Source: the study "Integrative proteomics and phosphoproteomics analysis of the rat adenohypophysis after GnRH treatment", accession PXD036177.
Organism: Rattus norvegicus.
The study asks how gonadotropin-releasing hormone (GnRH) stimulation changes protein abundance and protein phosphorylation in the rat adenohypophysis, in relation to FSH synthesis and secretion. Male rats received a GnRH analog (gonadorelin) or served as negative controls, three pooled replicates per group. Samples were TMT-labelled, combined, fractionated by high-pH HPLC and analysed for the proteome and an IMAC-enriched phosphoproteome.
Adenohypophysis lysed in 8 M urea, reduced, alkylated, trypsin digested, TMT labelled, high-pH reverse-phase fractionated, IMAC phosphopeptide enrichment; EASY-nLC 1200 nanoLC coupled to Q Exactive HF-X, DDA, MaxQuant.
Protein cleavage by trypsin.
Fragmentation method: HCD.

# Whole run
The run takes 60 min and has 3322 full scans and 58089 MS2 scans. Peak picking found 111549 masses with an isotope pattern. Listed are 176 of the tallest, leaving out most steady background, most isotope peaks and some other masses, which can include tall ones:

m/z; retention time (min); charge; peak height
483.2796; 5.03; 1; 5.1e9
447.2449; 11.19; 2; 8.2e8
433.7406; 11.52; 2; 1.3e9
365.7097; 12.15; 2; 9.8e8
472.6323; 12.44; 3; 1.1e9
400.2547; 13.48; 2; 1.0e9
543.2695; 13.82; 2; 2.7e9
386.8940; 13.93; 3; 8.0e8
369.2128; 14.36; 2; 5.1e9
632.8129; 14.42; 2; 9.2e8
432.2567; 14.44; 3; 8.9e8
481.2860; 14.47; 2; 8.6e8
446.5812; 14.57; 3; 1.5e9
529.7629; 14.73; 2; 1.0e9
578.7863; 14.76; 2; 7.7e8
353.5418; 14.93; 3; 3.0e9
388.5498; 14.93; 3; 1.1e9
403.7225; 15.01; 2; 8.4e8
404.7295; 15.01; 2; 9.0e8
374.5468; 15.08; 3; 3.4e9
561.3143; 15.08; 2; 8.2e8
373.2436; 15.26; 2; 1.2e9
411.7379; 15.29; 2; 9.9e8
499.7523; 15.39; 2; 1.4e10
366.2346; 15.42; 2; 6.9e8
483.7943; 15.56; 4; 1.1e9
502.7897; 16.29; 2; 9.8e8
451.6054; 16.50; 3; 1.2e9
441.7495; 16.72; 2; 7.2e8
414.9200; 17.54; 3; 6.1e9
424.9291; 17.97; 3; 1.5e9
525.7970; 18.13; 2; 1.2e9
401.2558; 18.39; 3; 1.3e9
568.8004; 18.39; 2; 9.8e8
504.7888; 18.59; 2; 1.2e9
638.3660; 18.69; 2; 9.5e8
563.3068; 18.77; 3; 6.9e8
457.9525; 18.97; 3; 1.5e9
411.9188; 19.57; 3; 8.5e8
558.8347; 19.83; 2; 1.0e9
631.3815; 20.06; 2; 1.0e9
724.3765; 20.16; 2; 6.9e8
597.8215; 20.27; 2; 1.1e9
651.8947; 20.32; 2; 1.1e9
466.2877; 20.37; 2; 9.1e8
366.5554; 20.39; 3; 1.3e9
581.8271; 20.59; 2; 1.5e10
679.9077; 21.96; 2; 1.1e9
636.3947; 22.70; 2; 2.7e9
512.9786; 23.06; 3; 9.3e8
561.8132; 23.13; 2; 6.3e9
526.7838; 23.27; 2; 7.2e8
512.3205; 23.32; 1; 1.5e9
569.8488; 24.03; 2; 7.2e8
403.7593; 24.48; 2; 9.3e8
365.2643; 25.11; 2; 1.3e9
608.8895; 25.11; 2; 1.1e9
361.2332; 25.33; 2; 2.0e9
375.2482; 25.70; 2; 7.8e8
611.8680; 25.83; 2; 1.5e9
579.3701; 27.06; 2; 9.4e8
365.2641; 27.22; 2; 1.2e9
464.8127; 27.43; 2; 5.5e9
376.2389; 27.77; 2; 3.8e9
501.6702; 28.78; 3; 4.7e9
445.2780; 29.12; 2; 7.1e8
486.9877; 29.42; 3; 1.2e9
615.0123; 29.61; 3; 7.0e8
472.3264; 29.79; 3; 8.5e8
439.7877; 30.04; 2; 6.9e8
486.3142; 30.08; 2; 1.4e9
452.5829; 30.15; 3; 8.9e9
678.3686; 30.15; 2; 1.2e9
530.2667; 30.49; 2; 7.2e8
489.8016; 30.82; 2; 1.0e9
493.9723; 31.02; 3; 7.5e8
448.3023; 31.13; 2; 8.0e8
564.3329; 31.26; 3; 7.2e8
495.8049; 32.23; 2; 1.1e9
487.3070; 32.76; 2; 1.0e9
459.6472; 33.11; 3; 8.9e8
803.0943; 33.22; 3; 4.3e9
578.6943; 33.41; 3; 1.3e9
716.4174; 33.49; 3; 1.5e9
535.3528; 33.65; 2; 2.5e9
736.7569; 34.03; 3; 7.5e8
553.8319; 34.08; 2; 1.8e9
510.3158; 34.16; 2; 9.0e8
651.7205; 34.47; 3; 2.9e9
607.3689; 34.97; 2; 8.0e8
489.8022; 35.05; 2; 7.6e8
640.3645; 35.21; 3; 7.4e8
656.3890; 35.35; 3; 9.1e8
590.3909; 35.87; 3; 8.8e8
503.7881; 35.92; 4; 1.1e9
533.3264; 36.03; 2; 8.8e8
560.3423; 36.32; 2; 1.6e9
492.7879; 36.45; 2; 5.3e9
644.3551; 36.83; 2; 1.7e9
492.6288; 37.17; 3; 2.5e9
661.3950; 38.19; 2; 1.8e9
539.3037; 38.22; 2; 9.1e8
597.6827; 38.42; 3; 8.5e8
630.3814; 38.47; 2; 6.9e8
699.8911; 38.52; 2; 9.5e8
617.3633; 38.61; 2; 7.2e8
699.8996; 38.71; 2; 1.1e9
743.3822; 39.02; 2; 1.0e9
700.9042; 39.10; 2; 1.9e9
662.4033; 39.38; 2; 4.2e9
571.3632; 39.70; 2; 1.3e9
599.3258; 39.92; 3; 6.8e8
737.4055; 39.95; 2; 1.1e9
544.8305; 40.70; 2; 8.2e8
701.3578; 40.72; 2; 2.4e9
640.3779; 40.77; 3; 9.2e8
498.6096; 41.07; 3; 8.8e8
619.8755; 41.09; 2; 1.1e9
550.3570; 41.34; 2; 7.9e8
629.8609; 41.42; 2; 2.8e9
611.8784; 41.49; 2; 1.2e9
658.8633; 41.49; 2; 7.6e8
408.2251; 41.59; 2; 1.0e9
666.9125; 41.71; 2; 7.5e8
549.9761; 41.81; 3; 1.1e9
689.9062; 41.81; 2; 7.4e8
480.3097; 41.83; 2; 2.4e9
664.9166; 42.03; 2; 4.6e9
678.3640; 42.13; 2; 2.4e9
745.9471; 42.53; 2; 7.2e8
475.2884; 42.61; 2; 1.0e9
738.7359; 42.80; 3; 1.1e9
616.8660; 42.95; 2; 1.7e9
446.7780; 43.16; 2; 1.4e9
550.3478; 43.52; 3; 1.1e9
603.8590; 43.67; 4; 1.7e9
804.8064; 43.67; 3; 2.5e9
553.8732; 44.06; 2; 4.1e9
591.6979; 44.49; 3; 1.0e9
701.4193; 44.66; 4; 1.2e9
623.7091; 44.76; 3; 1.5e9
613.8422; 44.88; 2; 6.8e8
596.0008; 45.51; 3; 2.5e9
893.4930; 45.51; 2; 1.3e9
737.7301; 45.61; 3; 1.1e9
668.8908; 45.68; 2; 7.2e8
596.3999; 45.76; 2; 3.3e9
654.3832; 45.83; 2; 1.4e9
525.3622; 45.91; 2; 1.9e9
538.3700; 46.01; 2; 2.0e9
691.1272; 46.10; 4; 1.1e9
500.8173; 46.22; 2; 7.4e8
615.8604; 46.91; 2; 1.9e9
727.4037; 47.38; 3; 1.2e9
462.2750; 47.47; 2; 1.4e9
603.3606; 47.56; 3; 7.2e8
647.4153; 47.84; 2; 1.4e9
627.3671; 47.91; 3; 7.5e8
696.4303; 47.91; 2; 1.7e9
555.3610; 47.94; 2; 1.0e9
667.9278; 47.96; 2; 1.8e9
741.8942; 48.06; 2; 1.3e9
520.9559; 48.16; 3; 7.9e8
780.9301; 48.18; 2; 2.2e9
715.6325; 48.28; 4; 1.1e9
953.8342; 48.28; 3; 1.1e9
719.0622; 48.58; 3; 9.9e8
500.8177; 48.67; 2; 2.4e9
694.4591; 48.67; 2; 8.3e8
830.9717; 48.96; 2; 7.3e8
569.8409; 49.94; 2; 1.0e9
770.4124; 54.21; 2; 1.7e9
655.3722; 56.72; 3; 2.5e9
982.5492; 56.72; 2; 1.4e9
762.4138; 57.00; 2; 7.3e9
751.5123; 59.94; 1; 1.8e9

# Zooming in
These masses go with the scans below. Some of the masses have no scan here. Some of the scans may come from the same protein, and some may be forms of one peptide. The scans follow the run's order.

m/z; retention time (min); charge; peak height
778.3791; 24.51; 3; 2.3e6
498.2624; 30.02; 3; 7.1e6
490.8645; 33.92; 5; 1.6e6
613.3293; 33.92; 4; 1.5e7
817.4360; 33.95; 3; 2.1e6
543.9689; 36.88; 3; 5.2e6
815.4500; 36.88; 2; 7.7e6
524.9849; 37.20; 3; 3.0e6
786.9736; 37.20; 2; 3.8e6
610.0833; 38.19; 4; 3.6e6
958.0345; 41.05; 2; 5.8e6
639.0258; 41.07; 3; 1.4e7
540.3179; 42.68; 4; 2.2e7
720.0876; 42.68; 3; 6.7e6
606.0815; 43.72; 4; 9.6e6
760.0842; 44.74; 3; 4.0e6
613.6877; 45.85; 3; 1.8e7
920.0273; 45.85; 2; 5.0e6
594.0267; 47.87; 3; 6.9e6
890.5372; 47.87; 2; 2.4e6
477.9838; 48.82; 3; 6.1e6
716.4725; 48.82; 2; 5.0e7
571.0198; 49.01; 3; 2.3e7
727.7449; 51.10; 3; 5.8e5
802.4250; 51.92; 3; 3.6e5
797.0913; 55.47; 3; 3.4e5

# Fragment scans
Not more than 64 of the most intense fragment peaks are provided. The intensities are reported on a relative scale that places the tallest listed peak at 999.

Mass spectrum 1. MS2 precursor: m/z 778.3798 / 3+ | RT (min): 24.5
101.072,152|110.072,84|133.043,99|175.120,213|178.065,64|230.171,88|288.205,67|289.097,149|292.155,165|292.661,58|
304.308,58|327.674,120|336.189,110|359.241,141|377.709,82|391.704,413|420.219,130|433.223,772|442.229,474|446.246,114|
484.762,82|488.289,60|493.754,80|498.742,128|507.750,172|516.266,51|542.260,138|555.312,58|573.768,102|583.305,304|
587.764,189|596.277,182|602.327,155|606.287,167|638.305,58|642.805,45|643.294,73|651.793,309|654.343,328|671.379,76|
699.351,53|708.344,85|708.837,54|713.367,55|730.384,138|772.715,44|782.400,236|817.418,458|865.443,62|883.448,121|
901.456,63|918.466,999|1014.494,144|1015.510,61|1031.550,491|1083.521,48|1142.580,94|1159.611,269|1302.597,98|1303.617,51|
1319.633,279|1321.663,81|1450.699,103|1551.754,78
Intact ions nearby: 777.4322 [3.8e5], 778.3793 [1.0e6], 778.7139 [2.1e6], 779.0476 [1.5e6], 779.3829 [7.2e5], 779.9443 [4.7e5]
Best candidate: [+229.1629]-SEHAQTMC[+57.0215]QLTSQNEALR, high, 99%
Explained peaks:
101.07	Q immonium
110.07	H immonium
133.04	C(cam) immonium
175.12	y(1)
230.17	whole tag
288.21	y(2)
289.10	int C[+57.0215]Q
292.16	b(3)++
292.66	y(5)-H2O++
327.67	b(4)++
359.24	y(3)
391.70	b(5)++
433.22	b(6)-H2O++
442.23	b(6)++
446.25	b(2)
488.29	y(4)
498.74	b(7)-H2O++
507.75	b(7)++
555.31	a(3)
583.31	b(3)
587.76	b(8)++
602.33	y(5)
651.79	b(9)++
654.34	b(4)
708.34	b(10)++
713.37	y(6)-NH3
730.38	y(6)
782.40	b(5)
817.42	y(7)
865.44	b(6)-H2O
883.45	b(6)
918.47	y(8)
1014.49	b(7)
1031.55	y(9)
1142.58	y(10)-NH3
1159.61	y(10)
1319.63	y(11)

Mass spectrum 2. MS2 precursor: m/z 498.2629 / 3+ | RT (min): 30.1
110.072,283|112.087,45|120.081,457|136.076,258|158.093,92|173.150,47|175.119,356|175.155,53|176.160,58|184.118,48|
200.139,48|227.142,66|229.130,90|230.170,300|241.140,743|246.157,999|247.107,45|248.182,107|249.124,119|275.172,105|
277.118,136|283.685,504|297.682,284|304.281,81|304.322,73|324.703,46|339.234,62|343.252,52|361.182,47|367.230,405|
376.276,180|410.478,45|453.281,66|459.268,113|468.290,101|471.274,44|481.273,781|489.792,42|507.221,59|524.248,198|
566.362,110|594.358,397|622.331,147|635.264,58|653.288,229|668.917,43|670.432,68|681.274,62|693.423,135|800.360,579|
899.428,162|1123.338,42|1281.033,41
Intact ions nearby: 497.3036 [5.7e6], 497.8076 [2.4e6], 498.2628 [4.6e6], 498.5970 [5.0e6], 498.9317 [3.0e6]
Best candidate: [+229.1629]-HNLVFEYDAR, high, 99%
Explained peaks:
110.07	H immonium
112.09	R-NH3 immonium
120.08	F immonium
136.08	Y immonium
158.09	y(1)-NH3
175.12	y(1)
184.12	b(1)++
229.13	y(2)-NH3
230.17	whole tag
241.14	b(2)++
246.16	y(2)
249.12	int FE-CO
277.12	int FE
297.68	b(3)++
339.23	a(1)
361.18	y(3)
367.23	b(1)
453.28	a(2)
481.27	b(2)
507.22	y(4)-NH3
524.25	y(4)
566.36	a(3)
594.36	b(3)
653.29	y(5)
693.42	b(4)
800.36	y(6)
899.43	y(7)

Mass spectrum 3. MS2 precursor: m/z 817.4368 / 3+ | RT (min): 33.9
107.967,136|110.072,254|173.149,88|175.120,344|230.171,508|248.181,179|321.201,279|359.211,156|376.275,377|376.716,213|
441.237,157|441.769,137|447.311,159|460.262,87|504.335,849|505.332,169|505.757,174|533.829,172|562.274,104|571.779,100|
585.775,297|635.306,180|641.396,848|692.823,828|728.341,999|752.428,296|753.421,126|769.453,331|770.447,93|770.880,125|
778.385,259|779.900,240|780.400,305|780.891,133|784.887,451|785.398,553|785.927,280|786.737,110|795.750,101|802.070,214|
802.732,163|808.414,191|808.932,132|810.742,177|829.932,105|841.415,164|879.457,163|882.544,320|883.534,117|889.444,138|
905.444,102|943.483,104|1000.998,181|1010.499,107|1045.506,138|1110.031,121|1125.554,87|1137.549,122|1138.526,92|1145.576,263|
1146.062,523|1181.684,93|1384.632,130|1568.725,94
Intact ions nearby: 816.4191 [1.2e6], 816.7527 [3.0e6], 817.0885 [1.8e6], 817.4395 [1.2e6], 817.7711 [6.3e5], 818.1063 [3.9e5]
Best candidate: [+229.1629]-GAVTGHEEC[+57.0215]VDALLQHGAK[+229.1629], high, 99%
Explained peaks:
110.07	H immonium
230.17	whole tag
321.20	y(4)++
376.28	y(1)
376.72	b(6)++
441.24	b(7)++
441.77	y(6)++
447.31	y(2)
504.34	y(3)
505.76	b(8)++
533.83	y(8)++
585.78	b(9)++
635.31	b(10)++
641.40	y(4)
692.82	b(11)++
728.34	b(12)++
752.43	b(6)
769.45	y(5)
784.89	b(13)++
841.42	b(14)++
882.54	y(6)
905.44	b(15)++
1010.50	b(8)
1181.68	y(9)
1384.63	b(11)

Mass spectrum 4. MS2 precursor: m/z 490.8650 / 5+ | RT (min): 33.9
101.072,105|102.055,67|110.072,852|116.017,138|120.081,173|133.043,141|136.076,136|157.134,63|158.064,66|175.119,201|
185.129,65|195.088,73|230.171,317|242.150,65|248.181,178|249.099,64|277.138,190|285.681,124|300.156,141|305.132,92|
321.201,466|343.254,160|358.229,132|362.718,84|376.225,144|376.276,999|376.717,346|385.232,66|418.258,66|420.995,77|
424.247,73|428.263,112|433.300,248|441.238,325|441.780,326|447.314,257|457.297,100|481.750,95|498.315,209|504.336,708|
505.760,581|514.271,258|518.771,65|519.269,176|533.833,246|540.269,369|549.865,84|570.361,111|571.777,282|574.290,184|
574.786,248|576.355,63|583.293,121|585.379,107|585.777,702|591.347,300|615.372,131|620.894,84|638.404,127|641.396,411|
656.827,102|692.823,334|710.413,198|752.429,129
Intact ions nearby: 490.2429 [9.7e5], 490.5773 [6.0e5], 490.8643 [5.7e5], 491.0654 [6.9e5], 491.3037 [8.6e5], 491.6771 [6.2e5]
Same neutral mass as scan 3, in a different charge state and at about the same time. Recurring here: that scan's b(9)++, b(11)++, y(1), y(2), y(3), y(4), y(4)++ and y(8)++.
Best candidate: [+229.1629]-GAVTGHEEC[+57.0215]VDALLQHGAK[+229.1629], high, 99%
Explained peaks:
101.07	Q immonium
102.06	E immonium
110.07	H immonium
133.04	C(cam) immonium
157.13	int AL-CO
185.13	int AL
195.09	int GH
230.17	whole tag
242.15	int LQ
300.16	int DAL
321.20	y(4)++
358.23	b(2)
376.28	y(1)
376.72	b(6)++
385.23	y(5)++
441.24	b(7)++
447.31	y(2)
457.30	b(3)
498.32	y(7)++
504.34	y(3)
505.76	b(8)++
533.83	y(8)++
585.78	b(9)++
591.35	y(9)++
615.37	b(5)
641.40	y(4)
692.82	b(11)++
752.43	b(6)

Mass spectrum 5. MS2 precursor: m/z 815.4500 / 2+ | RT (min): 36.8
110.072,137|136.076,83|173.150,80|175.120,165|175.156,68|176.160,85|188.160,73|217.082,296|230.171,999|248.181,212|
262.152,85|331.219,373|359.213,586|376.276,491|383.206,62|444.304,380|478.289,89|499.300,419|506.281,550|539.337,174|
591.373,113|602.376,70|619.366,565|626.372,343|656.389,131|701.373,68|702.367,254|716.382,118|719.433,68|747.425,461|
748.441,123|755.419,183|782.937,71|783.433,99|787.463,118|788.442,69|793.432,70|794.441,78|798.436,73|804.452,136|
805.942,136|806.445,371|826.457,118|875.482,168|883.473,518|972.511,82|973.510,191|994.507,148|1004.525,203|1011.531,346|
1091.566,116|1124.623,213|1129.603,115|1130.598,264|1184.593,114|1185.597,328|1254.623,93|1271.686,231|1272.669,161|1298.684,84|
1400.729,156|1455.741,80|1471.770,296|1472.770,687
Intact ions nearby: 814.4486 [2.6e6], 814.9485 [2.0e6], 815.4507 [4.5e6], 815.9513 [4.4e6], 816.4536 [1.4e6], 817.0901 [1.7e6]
Best candidate: [+229.1629]-EFIQGAESYK[+229.1629], high, 99%
Explained peaks:
136.08	Y immonium
217.08	int ES
230.17	whole tag
331.22	a(1)
359.21	b(1)
376.28	y(1)
478.29	a(2)
506.28	b(2)
539.34	y(2)
591.37	a(3)
619.37	b(3)
626.37	y(3)
719.43	a(4)
747.43	b(4)
755.42	y(4)
804.45	b(5)
806.45	p-H2O++
826.46	y(5)
875.48	b(6)
883.47	y(6)
994.51	y(7)-NH3
1004.53	b(7)
1011.53	y(7)
1091.57	b(8)
1124.62	y(8)
1254.62	b(9)
1271.69	y(9)

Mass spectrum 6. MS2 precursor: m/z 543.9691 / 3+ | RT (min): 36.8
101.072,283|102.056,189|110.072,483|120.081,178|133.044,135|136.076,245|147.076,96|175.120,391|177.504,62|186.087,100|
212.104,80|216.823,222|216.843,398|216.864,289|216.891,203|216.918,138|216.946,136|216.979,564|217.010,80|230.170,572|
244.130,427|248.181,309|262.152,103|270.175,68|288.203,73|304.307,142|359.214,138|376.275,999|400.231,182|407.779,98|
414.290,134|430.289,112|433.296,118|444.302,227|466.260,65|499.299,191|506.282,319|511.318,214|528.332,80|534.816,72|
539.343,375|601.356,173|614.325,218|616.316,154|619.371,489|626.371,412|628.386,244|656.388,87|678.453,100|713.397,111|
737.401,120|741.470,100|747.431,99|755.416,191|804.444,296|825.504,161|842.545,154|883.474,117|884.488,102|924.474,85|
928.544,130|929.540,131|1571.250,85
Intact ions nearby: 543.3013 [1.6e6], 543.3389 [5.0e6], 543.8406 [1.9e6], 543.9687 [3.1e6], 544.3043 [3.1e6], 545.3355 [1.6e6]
Same neutral mass as scan 5, in a different charge state and at about the same time. Recurring here: that scan's b(3), b(4), b(5), y(1), y(2), y(3), y(4) and y(6).
Best candidate: [+229.1629]-EFIQGAESYK[+229.1629], high, 99%
Explained peaks:
101.07	Q immonium
102.06	E immonium
120.08	F immonium
136.08	Y immonium
230.17	whole tag
270.18	y(2)++
359.21	b(1)
376.28	y(1)
506.28	b(2)
539.34	y(2)
601.36	b(3)-H2O
619.37	b(3)
626.37	y(3)
737.40	y(4)-H2O
747.43	b(4)
755.42	y(4)
804.44	b(5)
883.47	y(6)

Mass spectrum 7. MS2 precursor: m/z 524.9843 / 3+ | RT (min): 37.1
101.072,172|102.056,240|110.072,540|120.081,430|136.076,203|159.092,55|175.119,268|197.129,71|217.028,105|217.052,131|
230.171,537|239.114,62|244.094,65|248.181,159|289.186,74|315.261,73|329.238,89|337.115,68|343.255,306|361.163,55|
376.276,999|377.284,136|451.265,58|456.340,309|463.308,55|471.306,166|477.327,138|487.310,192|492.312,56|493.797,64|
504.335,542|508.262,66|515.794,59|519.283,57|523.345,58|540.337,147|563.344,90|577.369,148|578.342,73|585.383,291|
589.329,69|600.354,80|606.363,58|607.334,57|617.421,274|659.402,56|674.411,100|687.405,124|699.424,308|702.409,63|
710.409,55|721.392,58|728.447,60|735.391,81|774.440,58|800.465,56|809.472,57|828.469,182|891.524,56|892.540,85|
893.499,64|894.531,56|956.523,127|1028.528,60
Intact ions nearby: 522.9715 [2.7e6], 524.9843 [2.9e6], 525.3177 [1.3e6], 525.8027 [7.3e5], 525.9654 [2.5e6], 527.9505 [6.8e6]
Best candidate: [+229.1629]-LLENEQLQK[+229.1629], high, 99%
Explained peaks:
101.07	Q immonium
102.06	E immonium
230.17	whole tag
315.26	a(1)
343.26	b(1)
376.28	y(1)
456.34	b(2)
487.31	y(2)-NH3
504.34	y(2)
585.38	b(3)
607.33	y(8)-NH3++
617.42	y(3)
699.42	b(4)
728.45	y(4)-NH3
828.47	b(5)
956.52	b(6)
Another precursor seems to contribute: [+229.1629]-VPNFPADETK[+229.1629] (3+), giving y(2) 477.33, b(3) 540.34, y(3) 606.36, b(4) 687.41, y(4) 721.39

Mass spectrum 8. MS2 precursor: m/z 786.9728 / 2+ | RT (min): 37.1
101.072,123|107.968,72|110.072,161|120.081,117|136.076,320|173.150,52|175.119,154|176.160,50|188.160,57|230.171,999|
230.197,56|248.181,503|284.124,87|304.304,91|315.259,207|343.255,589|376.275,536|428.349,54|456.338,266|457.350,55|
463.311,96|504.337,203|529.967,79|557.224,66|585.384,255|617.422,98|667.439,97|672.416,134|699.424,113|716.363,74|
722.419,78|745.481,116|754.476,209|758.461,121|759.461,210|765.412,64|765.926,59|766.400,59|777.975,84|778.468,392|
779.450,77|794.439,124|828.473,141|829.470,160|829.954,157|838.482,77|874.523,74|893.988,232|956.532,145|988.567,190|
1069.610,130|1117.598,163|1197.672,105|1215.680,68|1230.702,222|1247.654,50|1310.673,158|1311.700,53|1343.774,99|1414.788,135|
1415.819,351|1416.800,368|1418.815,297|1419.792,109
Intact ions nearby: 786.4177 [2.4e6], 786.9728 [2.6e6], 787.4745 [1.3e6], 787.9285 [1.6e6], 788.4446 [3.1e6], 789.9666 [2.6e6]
Same neutral mass as scan 7, in a different charge state and at about the same time. Shared peaks include that scan's b(2), b(3), b(4), b(5), b(6), y(1), y(2) and y(3).
Best candidate: [+229.1629]-LLENEQLQK[+229.1629], high, 99%
Explained peaks:
101.07	Q immonium
230.17	whole tag
315.26	a(1)
343.26	b(1)
376.28	y(1)
428.35	a(2)
456.34	b(2)
504.34	y(2)
585.38	b(3)
617.42	y(3)
699.42	b(4)
745.48	y(4)
777.98	p-H2O++
778.47	p-NH3++
828.47	b(5)
874.52	y(5)
956.53	b(6)
988.57	y(6)
1069.61	b(7)
1117.60	y(7)
1197.67	b(8)
1230.70	y(8)

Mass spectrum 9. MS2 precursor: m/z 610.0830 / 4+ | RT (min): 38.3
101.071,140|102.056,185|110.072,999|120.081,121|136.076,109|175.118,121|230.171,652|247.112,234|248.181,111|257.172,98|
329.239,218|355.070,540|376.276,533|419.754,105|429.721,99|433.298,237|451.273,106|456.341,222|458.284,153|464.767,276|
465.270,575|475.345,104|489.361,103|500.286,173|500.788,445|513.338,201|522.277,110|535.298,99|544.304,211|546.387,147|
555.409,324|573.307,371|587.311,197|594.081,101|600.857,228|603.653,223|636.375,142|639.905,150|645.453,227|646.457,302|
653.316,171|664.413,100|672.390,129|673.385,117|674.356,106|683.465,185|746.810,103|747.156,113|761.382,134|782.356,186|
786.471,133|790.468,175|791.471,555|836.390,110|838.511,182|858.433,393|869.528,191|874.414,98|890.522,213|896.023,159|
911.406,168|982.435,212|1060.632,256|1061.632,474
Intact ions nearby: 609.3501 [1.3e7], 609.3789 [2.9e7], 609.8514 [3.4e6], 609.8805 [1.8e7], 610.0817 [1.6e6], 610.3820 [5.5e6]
Best candidate: [+229.1629]-EYMEEAIM[+15.9949]K[+229.1629]PLDHK[+229.1629], high, 99%
Explained peaks:
102.06	E immonium
110.07	H immonium
136.08	Y immonium
230.17	whole tag
257.17	y(2)++
376.28	y(1)
419.75	y(5)++
513.34	y(2)
522.28	b(2)
594.08	p-CH4SO++++
653.32	b(3)
782.36	b(4)
838.51	y(5)
911.41	b(5)
982.44	b(6)

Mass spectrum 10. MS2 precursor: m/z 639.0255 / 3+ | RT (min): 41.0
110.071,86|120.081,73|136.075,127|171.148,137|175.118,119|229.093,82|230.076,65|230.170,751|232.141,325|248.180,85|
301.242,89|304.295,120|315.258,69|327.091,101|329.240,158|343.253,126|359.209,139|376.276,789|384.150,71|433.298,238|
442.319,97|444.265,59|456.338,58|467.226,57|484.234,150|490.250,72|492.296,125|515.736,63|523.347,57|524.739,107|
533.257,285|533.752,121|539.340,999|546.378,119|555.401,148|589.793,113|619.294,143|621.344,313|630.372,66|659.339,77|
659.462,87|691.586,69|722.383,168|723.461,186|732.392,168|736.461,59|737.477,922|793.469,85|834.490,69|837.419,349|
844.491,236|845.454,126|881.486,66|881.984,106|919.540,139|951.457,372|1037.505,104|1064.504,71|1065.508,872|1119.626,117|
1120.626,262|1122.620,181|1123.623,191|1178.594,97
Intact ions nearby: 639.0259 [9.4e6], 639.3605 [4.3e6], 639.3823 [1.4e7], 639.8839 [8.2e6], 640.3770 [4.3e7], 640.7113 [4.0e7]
Best candidate: [+229.1629]-VYETDNNIVVYK[+229.1629], high, 99%
Explained peaks:
136.08	Y immonium
229.09	int NN
230.08	int DN
230.17	whole tag
301.24	a(1)
329.24	b(1)
376.28	y(1)
492.30	b(2)
539.34	y(2)
621.34	b(3)
722.38	b(4)
737.48	y(4)
837.42	b(5)
951.46	b(6)
1037.51	a(7)
1065.51	b(7)
1178.59	b(8)

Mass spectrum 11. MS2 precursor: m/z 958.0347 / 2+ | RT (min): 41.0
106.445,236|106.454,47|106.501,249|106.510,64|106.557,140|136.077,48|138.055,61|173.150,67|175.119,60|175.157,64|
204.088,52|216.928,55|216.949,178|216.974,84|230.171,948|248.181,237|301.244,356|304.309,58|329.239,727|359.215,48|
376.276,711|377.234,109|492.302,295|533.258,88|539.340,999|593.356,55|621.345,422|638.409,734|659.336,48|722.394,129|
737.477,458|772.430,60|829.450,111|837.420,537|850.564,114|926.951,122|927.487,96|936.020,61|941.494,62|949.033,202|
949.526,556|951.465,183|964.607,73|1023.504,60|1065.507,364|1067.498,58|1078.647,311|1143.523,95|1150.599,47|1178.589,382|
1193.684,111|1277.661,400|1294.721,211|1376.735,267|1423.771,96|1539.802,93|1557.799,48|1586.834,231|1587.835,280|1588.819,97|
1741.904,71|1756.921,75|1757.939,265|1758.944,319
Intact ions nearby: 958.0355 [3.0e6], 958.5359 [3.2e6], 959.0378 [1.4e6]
The same neutral mass as scan 10, at another charge and at about the same time. Recurring here: that scan's b(4), b(5), b(6), b(7), b(8), y(1), y(2) and y(4).
Best candidate: [+229.1629]-VYETDNNIVVYK[+229.1629], high, 99%
Explained peaks:
136.08	Y immonium
230.17	whole tag
301.24	a(1)
329.24	b(1)
376.28	y(1)
492.30	b(2)
539.34	y(2)
593.36	a(3)
621.35	b(3)
638.41	y(3)
722.39	b(4)
737.48	y(4)
837.42	b(5)
850.56	y(5)
949.03	p-H2O++
949.53	p-NH3++
951.47	b(6)
964.61	y(6)
1065.51	b(7)
1078.65	y(7)
1150.60	a(8)
1178.59	b(8)
1193.68	y(8)
1277.66	b(9)
1294.72	y(9)
1376.74	b(10)
1423.77	y(10)
1539.80	b(11)
1586.83	y(11)
1587.84	y(11) iso1

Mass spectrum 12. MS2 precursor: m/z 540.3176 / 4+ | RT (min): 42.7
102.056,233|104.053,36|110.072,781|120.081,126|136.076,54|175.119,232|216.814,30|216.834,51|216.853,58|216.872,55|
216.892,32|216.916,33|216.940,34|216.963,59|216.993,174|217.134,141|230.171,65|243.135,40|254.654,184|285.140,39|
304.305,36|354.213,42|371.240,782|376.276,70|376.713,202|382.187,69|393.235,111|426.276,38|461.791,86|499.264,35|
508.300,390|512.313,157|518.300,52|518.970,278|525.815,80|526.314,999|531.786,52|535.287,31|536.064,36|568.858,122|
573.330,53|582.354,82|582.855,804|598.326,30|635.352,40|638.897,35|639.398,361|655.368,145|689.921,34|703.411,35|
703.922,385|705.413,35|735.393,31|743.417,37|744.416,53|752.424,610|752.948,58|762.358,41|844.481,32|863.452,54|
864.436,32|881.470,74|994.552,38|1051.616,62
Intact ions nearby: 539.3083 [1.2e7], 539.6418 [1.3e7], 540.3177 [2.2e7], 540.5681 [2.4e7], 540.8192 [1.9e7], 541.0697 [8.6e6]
Best candidate: [+229.1629]-K[+229.1629]TYAEILEPFHPVR, high, 99%
Explained peaks:
102.06	E immonium
110.07	H immonium
120.08	F immonium
136.08	Y immonium
175.12	y(1)
230.17	whole tag
243.14	int EI
254.65	y(4)++
354.21	y(3)-NH3
371.24	y(3)
376.71	y(6)++
382.19	int PFH
426.28	b(3)++
461.79	b(4)++
508.30	y(4)
526.31	b(5)++
536.06	p-NH3++++
582.86	b(6)++
639.40	b(7)++
655.37	y(5)
703.92	b(8)++
735.39	y(6)-NH3
752.42	y(6)
863.45	y(7)-H2O
864.44	y(7)-NH3
881.47	y(7)
994.55	y(8)
1051.62	b(5)

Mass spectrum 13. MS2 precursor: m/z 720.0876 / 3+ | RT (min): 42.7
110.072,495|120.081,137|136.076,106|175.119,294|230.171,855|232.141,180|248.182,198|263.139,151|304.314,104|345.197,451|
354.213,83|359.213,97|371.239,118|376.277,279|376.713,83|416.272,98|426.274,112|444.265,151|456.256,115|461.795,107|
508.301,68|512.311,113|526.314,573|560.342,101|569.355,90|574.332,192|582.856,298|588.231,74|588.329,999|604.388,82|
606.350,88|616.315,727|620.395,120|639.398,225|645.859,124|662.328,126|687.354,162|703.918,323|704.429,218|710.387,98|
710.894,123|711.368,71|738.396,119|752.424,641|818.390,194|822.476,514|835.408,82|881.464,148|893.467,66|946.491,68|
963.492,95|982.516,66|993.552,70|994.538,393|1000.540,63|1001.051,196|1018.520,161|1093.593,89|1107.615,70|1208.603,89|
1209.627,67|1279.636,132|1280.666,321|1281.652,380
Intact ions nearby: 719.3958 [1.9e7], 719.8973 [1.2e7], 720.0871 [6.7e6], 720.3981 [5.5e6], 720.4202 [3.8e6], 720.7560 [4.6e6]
Same neutral mass as scan 12, at another charge and at about the same time. Shared peaks include scan 12's b(8)++, y(1), y(3), y(4), y(6), y(6)++, y(7) and y(8).
Best candidate: [+229.1629]-K[+229.1629]TYAEILEPFHPVR, high, 99%
Explained peaks:
110.07	H immonium
120.08	F immonium
136.08	Y immonium
175.12	y(1)
230.17	whole tag
354.21	y(3)-NH3
371.24	y(3)
376.71	y(6)++
426.27	b(3)++
461.80	b(4)++
508.30	y(4)
526.31	b(5)++
582.86	b(6)++
639.40	b(7)++
703.92	b(8)++
752.42	y(6)
881.46	y(7)
994.54	y(8)
1107.62	y(9)

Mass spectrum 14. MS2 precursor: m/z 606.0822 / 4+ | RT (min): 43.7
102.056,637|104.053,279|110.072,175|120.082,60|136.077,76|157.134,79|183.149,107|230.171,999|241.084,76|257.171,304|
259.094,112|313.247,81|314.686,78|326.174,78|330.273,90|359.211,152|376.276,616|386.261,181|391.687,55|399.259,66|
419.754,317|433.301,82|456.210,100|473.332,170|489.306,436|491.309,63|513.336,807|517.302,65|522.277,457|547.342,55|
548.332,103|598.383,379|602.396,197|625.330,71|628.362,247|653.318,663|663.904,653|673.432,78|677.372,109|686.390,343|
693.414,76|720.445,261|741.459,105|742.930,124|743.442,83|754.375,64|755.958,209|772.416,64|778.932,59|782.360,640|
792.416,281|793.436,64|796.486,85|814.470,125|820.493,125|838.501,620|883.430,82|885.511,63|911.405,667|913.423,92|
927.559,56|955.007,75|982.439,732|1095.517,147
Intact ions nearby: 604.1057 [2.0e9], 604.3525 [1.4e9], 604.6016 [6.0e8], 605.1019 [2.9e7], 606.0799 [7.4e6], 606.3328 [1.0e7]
Against scan 9, the neutral mass is about 16.00 Da lighter. Recurring here: that scan's b(4), b(5), b(6), y(1), y(2), y(2)++, y(5) and y(5)++.
Best candidate: [+229.1629]-EYMEEAIMK[+229.1629]PLDHK[+229.1629], fairly high, 90%
Explained peaks:
102.06	E immonium
104.05	M immonium
110.07	H immonium
136.08	Y immonium
230.17	whole tag
241.08	int EE-H2O
257.17	y(2)++
259.09	int EE
314.69	y(3)++
326.17	int PLD
359.21	b(1)
376.28	y(1)
399.26	y(6)+++
419.75	y(5)++
489.31	int MK[+229.1629]
513.34	y(2)
522.28	b(2)
598.38	y(6)++
628.36	y(3)
653.32	b(3)
663.90	y(7)++
673.43	int AIMK[+229.1629]
720.45	y(8)++
755.96	y(9)++
782.36	b(4)
792.42	b(9)++
838.50	y(5)
911.41	b(5)
982.44	b(6)
1095.52	b(7)

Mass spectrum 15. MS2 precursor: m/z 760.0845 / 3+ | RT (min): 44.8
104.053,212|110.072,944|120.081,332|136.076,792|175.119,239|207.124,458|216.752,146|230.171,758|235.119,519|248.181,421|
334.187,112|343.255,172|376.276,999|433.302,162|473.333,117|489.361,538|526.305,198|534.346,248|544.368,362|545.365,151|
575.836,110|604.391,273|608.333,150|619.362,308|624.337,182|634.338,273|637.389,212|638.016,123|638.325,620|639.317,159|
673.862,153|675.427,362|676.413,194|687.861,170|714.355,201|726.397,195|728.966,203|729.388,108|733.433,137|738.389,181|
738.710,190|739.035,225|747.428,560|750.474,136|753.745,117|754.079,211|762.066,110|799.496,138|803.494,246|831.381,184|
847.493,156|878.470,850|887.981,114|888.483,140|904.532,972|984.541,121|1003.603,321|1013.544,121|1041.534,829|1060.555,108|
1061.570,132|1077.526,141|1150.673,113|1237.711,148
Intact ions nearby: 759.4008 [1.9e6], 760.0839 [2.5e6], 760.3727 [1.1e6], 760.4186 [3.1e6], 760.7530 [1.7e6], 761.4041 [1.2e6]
Best candidate: [+229.1629]-LTTMAMYPHVTQADLK[+229.1629], high, 99%
Explained peaks:
104.05	M immonium
110.07	H immonium
136.08	Y immonium
207.12	int PH-CO
230.17	whole tag
235.12	int PH
334.19	int PHV
343.26	b(1)
376.28	y(1)
489.36	y(2)
604.39	y(3)
619.36	y(9)++
638.33	b(9)++
675.43	y(4)
687.86	b(10)++
738.39	b(11)++
747.43	b(5)
754.08	p-H2O+++
878.47	b(6)
904.53	y(6)
1003.60	y(7)
1013.54	a(7)
1041.53	b(7)
1237.71	y(9)

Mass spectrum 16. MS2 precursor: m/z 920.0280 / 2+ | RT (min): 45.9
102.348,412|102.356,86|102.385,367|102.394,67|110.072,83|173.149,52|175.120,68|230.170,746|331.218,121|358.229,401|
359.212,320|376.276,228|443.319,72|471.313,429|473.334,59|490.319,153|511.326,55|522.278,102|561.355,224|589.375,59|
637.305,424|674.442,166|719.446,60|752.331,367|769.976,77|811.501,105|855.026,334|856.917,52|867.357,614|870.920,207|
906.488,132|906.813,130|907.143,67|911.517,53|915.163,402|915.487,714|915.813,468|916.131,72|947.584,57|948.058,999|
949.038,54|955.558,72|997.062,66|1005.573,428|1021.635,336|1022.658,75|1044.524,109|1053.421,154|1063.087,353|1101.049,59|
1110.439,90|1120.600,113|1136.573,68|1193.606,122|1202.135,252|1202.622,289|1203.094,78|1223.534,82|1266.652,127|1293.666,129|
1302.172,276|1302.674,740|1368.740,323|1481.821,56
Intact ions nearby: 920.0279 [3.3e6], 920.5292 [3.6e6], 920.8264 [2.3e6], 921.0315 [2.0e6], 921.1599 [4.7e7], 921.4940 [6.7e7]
Best candidate: [+229.1629]-QLPGAAGGPGVAFLQAR, low, 60%
Explained peaks:
175.12	y(1)
230.17	whole tag
358.23	b(1)
443.32	a(2)
471.31	b(2)
911.52	p-NH3++
1368.74	y(15)
1481.82	y(16)

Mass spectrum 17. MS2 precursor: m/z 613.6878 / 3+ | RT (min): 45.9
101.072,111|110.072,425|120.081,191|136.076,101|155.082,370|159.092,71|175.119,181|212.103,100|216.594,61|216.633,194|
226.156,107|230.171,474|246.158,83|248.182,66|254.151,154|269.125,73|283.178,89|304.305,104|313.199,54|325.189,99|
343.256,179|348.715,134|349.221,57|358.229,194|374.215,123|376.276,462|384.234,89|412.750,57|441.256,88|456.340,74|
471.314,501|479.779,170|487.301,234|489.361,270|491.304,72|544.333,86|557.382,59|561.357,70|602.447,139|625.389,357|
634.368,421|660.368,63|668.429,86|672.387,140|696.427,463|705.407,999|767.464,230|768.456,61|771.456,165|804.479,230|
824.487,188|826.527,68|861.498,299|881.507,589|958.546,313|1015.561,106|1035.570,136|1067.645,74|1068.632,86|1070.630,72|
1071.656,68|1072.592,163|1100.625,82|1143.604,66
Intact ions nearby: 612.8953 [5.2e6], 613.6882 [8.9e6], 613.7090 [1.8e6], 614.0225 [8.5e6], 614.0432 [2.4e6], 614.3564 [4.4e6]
Best candidate: [+229.1629]-QLPGAAGGPGVAFLQAR, high, 99%
Explained peaks:
101.07	Q immonium
120.08	F immonium
155.08	int PG
175.12	y(1)
212.10	int GGP
230.17	whole tag
246.16	y(2)
254.15	int PGV
269.13	int GGPG
325.19	int PGVA
358.23	b(1)
374.22	y(3)
471.31	b(2)
479.78	y(9)++
487.30	y(4)
625.39	b(4)
634.37	y(5)
668.43	a(5)
696.43	b(5)
705.41	y(6)
767.46	b(6)
804.48	y(7)
824.49	b(7)
861.50	y(8)
881.51	b(8)
958.55	y(9)
1015.56	y(10)
1035.57	b(10)
1072.59	y(11)

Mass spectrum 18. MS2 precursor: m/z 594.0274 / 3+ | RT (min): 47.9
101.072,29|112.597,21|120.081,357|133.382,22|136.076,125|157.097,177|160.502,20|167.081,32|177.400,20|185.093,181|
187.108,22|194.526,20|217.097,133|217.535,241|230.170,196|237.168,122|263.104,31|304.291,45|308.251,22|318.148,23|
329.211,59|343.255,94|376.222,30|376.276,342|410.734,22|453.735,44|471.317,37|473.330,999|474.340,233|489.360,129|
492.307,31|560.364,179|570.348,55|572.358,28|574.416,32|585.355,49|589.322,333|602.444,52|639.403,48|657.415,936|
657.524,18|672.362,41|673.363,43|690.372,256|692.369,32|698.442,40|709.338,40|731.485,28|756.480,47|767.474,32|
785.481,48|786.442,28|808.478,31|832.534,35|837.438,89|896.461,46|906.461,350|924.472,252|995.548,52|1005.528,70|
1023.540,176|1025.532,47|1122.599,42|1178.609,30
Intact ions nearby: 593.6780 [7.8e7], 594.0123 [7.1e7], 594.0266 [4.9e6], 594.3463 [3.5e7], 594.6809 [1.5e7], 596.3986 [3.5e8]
Best candidate: [+229.1629]-LQNLSYTEILK[+229.1629], fairly high, 90%
Explained peaks:
101.07	Q immonium
136.08	Y immonium
230.17	whole tag
343.26	b(1)
376.28	y(1)
471.32	b(2)
489.36	y(2)
585.36	b(3)
602.44	y(3)
698.44	b(4)
731.49	y(4)
785.48	b(5)
832.53	y(5)

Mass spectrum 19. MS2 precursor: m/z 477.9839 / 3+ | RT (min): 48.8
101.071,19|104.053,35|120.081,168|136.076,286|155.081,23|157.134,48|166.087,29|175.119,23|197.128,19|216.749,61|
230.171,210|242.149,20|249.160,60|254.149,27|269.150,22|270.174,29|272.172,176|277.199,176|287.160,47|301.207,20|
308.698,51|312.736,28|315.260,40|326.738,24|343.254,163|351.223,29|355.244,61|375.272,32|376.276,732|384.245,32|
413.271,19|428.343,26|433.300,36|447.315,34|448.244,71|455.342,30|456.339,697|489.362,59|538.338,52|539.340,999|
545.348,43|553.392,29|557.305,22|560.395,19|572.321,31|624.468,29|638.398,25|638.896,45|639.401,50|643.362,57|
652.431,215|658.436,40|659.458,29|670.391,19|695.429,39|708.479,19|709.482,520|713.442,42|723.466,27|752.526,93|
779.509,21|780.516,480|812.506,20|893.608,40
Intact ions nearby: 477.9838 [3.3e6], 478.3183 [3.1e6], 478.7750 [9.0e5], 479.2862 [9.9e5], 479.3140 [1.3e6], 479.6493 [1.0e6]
Best candidate: [+229.1629]-LLPVGALYK[+229.1629], high, 99%
Explained peaks:
136.08	Y immonium
197.13	int PV
230.17	whole tag
242.15	int GAL
254.15	int PVG
270.17	y(2)++
315.26	a(1)
343.25	b(1)
376.28	y(1)
428.34	a(2)
456.34	b(2)
539.34	y(2)
545.35	y(8)++
553.39	b(3)
709.48	b(5)
723.47	y(4)
752.53	a(6)
780.52	b(6)
893.61	b(7)

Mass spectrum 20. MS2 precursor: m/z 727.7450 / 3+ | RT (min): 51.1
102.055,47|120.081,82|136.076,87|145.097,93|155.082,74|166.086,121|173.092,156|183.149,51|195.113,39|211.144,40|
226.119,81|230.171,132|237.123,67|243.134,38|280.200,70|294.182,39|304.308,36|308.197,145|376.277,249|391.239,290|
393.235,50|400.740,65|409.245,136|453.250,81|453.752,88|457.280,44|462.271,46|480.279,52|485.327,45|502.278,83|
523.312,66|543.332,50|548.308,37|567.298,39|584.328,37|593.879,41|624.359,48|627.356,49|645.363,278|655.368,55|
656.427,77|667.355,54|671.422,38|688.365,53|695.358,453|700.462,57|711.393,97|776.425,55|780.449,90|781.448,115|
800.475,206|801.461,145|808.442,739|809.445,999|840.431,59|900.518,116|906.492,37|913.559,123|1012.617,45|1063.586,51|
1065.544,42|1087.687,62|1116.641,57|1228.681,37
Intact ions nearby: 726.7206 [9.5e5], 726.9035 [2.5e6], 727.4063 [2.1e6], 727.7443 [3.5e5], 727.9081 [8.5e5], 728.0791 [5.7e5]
Best candidate: [+229.1629]-LLSQELVSELESTM[+15.9949]K[+229.1629], fairly high, 90%
Explained peaks:
102.06	E immonium
230.17	whole tag
376.28	y(1)
523.31	y(2)
624.36	y(3)
671.42	b(4)
711.39	y(4)
800.48	b(5)
840.43	y(5)
913.56	b(6)
1012.62	b(7)
1065.54	y(7)-NH3
1228.68	b(9)

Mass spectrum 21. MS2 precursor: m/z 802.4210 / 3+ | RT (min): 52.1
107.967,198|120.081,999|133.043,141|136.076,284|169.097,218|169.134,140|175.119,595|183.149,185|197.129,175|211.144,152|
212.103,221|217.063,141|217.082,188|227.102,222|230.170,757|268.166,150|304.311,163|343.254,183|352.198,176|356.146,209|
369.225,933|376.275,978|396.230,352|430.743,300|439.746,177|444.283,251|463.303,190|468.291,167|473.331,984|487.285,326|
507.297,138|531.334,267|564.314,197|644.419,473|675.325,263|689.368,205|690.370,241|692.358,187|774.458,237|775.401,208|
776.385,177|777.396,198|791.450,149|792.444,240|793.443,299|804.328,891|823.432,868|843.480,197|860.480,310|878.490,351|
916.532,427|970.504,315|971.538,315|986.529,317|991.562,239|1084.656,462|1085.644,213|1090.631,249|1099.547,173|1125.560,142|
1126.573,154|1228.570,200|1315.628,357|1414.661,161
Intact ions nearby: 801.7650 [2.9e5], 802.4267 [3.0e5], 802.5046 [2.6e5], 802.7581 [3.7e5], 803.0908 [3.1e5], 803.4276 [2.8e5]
Best candidate: [+229.1629]-TSLIM[+15.9949]SLVSEEFPEEVPPR, high, 99%
Explained peaks:
120.08	F immonium
175.12	y(1)
230.17	whole tag
352.20	y(3)-NH3
356.15	int PEE
369.23	y(3)
468.29	y(4)
531.33	b(3)
644.42	b(4)
791.45	b(5)
823.43	y(7)
860.48	b(6)-H2O
878.49	b(6)
970.50	y(8)
991.56	b(7)
1090.63	b(8)
1099.55	y(9)
1228.57	y(10)
1315.63	y(11)
1414.66	y(12)

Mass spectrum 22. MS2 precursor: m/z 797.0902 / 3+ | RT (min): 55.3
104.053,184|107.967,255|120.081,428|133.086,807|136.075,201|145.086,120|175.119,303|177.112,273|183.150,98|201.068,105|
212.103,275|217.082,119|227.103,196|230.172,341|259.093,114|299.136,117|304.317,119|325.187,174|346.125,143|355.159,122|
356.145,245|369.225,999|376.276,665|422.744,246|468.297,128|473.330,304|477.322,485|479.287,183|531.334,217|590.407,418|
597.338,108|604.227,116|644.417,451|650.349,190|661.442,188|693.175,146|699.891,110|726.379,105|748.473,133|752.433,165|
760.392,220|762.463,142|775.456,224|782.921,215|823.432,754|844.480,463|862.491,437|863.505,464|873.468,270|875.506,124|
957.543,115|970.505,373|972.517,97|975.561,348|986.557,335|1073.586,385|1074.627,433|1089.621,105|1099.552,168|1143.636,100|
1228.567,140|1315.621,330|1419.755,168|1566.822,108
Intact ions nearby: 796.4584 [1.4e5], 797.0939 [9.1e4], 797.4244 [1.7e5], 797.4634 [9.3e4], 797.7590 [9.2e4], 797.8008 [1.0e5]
Against scan 21, this peptide measures about 15.99 Da lighter. The peaks in common include that scan's y(1), y(3), y(4), y(7), y(8), y(9), y(10) and y(11). Shifted by that mass: scan 21's b(5) to 775.46, b(6) to 862.49, b(7) to 975.56, b(8) to 1074.63.
Best candidate: [+229.1629]-TSLIMSLVSEEFPEEVPPR, high, 99%
Explained peaks:
104.05	M immonium
120.08	F immonium
175.12	y(1)
217.08	int SE
227.10	int PE
230.17	whole tag
259.09	int EE
346.13	int SEE
356.15	int PEE
369.23	y(3)
468.30	y(4)
531.33	b(3)
597.34	y(5)
644.42	b(4)
726.38	y(6)
775.46	b(5)
823.43	y(7)
844.48	b(6)-H2O
862.49	b(6)
970.51	y(8)
975.56	b(7)
1074.63	b(8)
1099.55	y(9)
1228.57	y(10)
1315.62	y(11)
1419.76	b(11)
1566.82	b(12)

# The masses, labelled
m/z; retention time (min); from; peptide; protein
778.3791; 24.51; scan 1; [+229.1629]-SEHAQTMC[+57.0215]QLTSQNEALR; Gcc2
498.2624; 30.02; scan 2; [+229.1629]-HNLVFEYDAR; Gcc2
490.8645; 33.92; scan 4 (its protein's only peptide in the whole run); [+229.1629]-GAVTGHEEC[+57.0215]VDALLQHGAK[+229.1629]; Ankrd28 (rests on one peptide)
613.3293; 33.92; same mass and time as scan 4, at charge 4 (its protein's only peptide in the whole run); [+229.1629]-GAVTGHEEC[+57.0215]VDALLQHGAK[+229.1629]; Ankrd28 (rests on one peptide)
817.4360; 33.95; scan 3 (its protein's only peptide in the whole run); [+229.1629]-GAVTGHEEC[+57.0215]VDALLQHGAK[+229.1629]; Ankrd28 (rests on one peptide)
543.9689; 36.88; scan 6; [+229.1629]-EFIQGAESYK[+229.1629]; Gcc2
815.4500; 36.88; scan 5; [+229.1629]-EFIQGAESYK[+229.1629]; Gcc2
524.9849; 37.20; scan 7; [+229.1629]-LLENEQLQK[+229.1629]; Gcc2
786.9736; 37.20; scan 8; [+229.1629]-LLENEQLQK[+229.1629]; Gcc2
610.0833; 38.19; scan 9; [+229.1629]-EYMEEAIM[+15.9949]K[+229.1629]PLDHK[+229.1629]; Pts
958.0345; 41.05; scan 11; [+229.1629]-VYETDNNIVVYK[+229.1629]; Pts
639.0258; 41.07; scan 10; [+229.1629]-VYETDNNIVVYK[+229.1629]; Pts
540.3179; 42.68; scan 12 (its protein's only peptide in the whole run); [+229.1629]-K[+229.1629]TYAEILEPFHPVR; Ndufc2 (rests on one peptide)
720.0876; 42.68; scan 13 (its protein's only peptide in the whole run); [+229.1629]-K[+229.1629]TYAEILEPFHPVR; Ndufc2 (rests on one peptide)
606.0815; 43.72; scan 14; [+229.1629]-EYMEEAIMK[+229.1629]PLDHK[+229.1629]; Pts
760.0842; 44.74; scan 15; [+229.1629]-LTTMAMYPHVTQADLK[+229.1629]; Rhot1
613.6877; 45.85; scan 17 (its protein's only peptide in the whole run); [+229.1629]-QLPGAAGGPGVAFLQAR; Cln6 (rests on one peptide)
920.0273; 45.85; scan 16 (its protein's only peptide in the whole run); [+229.1629]-QLPGAAGGPGVAFLQAR (uncertain); Cln6, if the peptide is right (rests on one peptide)
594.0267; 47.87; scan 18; [+229.1629]-LQNLSYTEILK[+229.1629]; Elmo1
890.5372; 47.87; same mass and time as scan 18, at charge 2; [+229.1629]-LQNLSYTEILK[+229.1629]; Elmo1
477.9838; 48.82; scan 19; [+229.1629]-LLPVGALYK[+229.1629]; Pts
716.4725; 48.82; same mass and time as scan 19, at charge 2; [+229.1629]-LLPVGALYK[+229.1629]; Pts
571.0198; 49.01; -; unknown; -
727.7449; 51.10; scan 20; [+229.1629]-LLSQELVSELESTM[+15.9949]K[+229.1629]; Gcc2
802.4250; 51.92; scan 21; [+229.1629]-TSLIM[+15.9949]SLVSEEFPEEVPPR; Rhot1
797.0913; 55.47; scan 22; [+229.1629]-TSLIMSLVSEEFPEEVPPR; Rhot1

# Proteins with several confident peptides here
- Scans 1, 2, 5, 6, 7, 8 and 20: 5 peptides of GRIP and coiled-coil domain-containing protein 2 (Gcc2, D3ZZL9). These scans cover residues 542-556, 734-742, 788-797, 1002-1011 and 1414-1431 of its 1679 residues.
- Scans 9, 10, 11, 14 and 19: 3 peptides of 6-pyruvoyl tetrahydrobiopterin synthase (Pts, P27213). These scans cover residues 77-90, 120-128 and 131-142 of its 144 residues.
- Scans 15, 21 and 22: 2 peptides of Mitochondrial Rho GTPase (Rhot1, A1L1L6). These scans cover residues 31-49 and 586-601 of its 631 residues.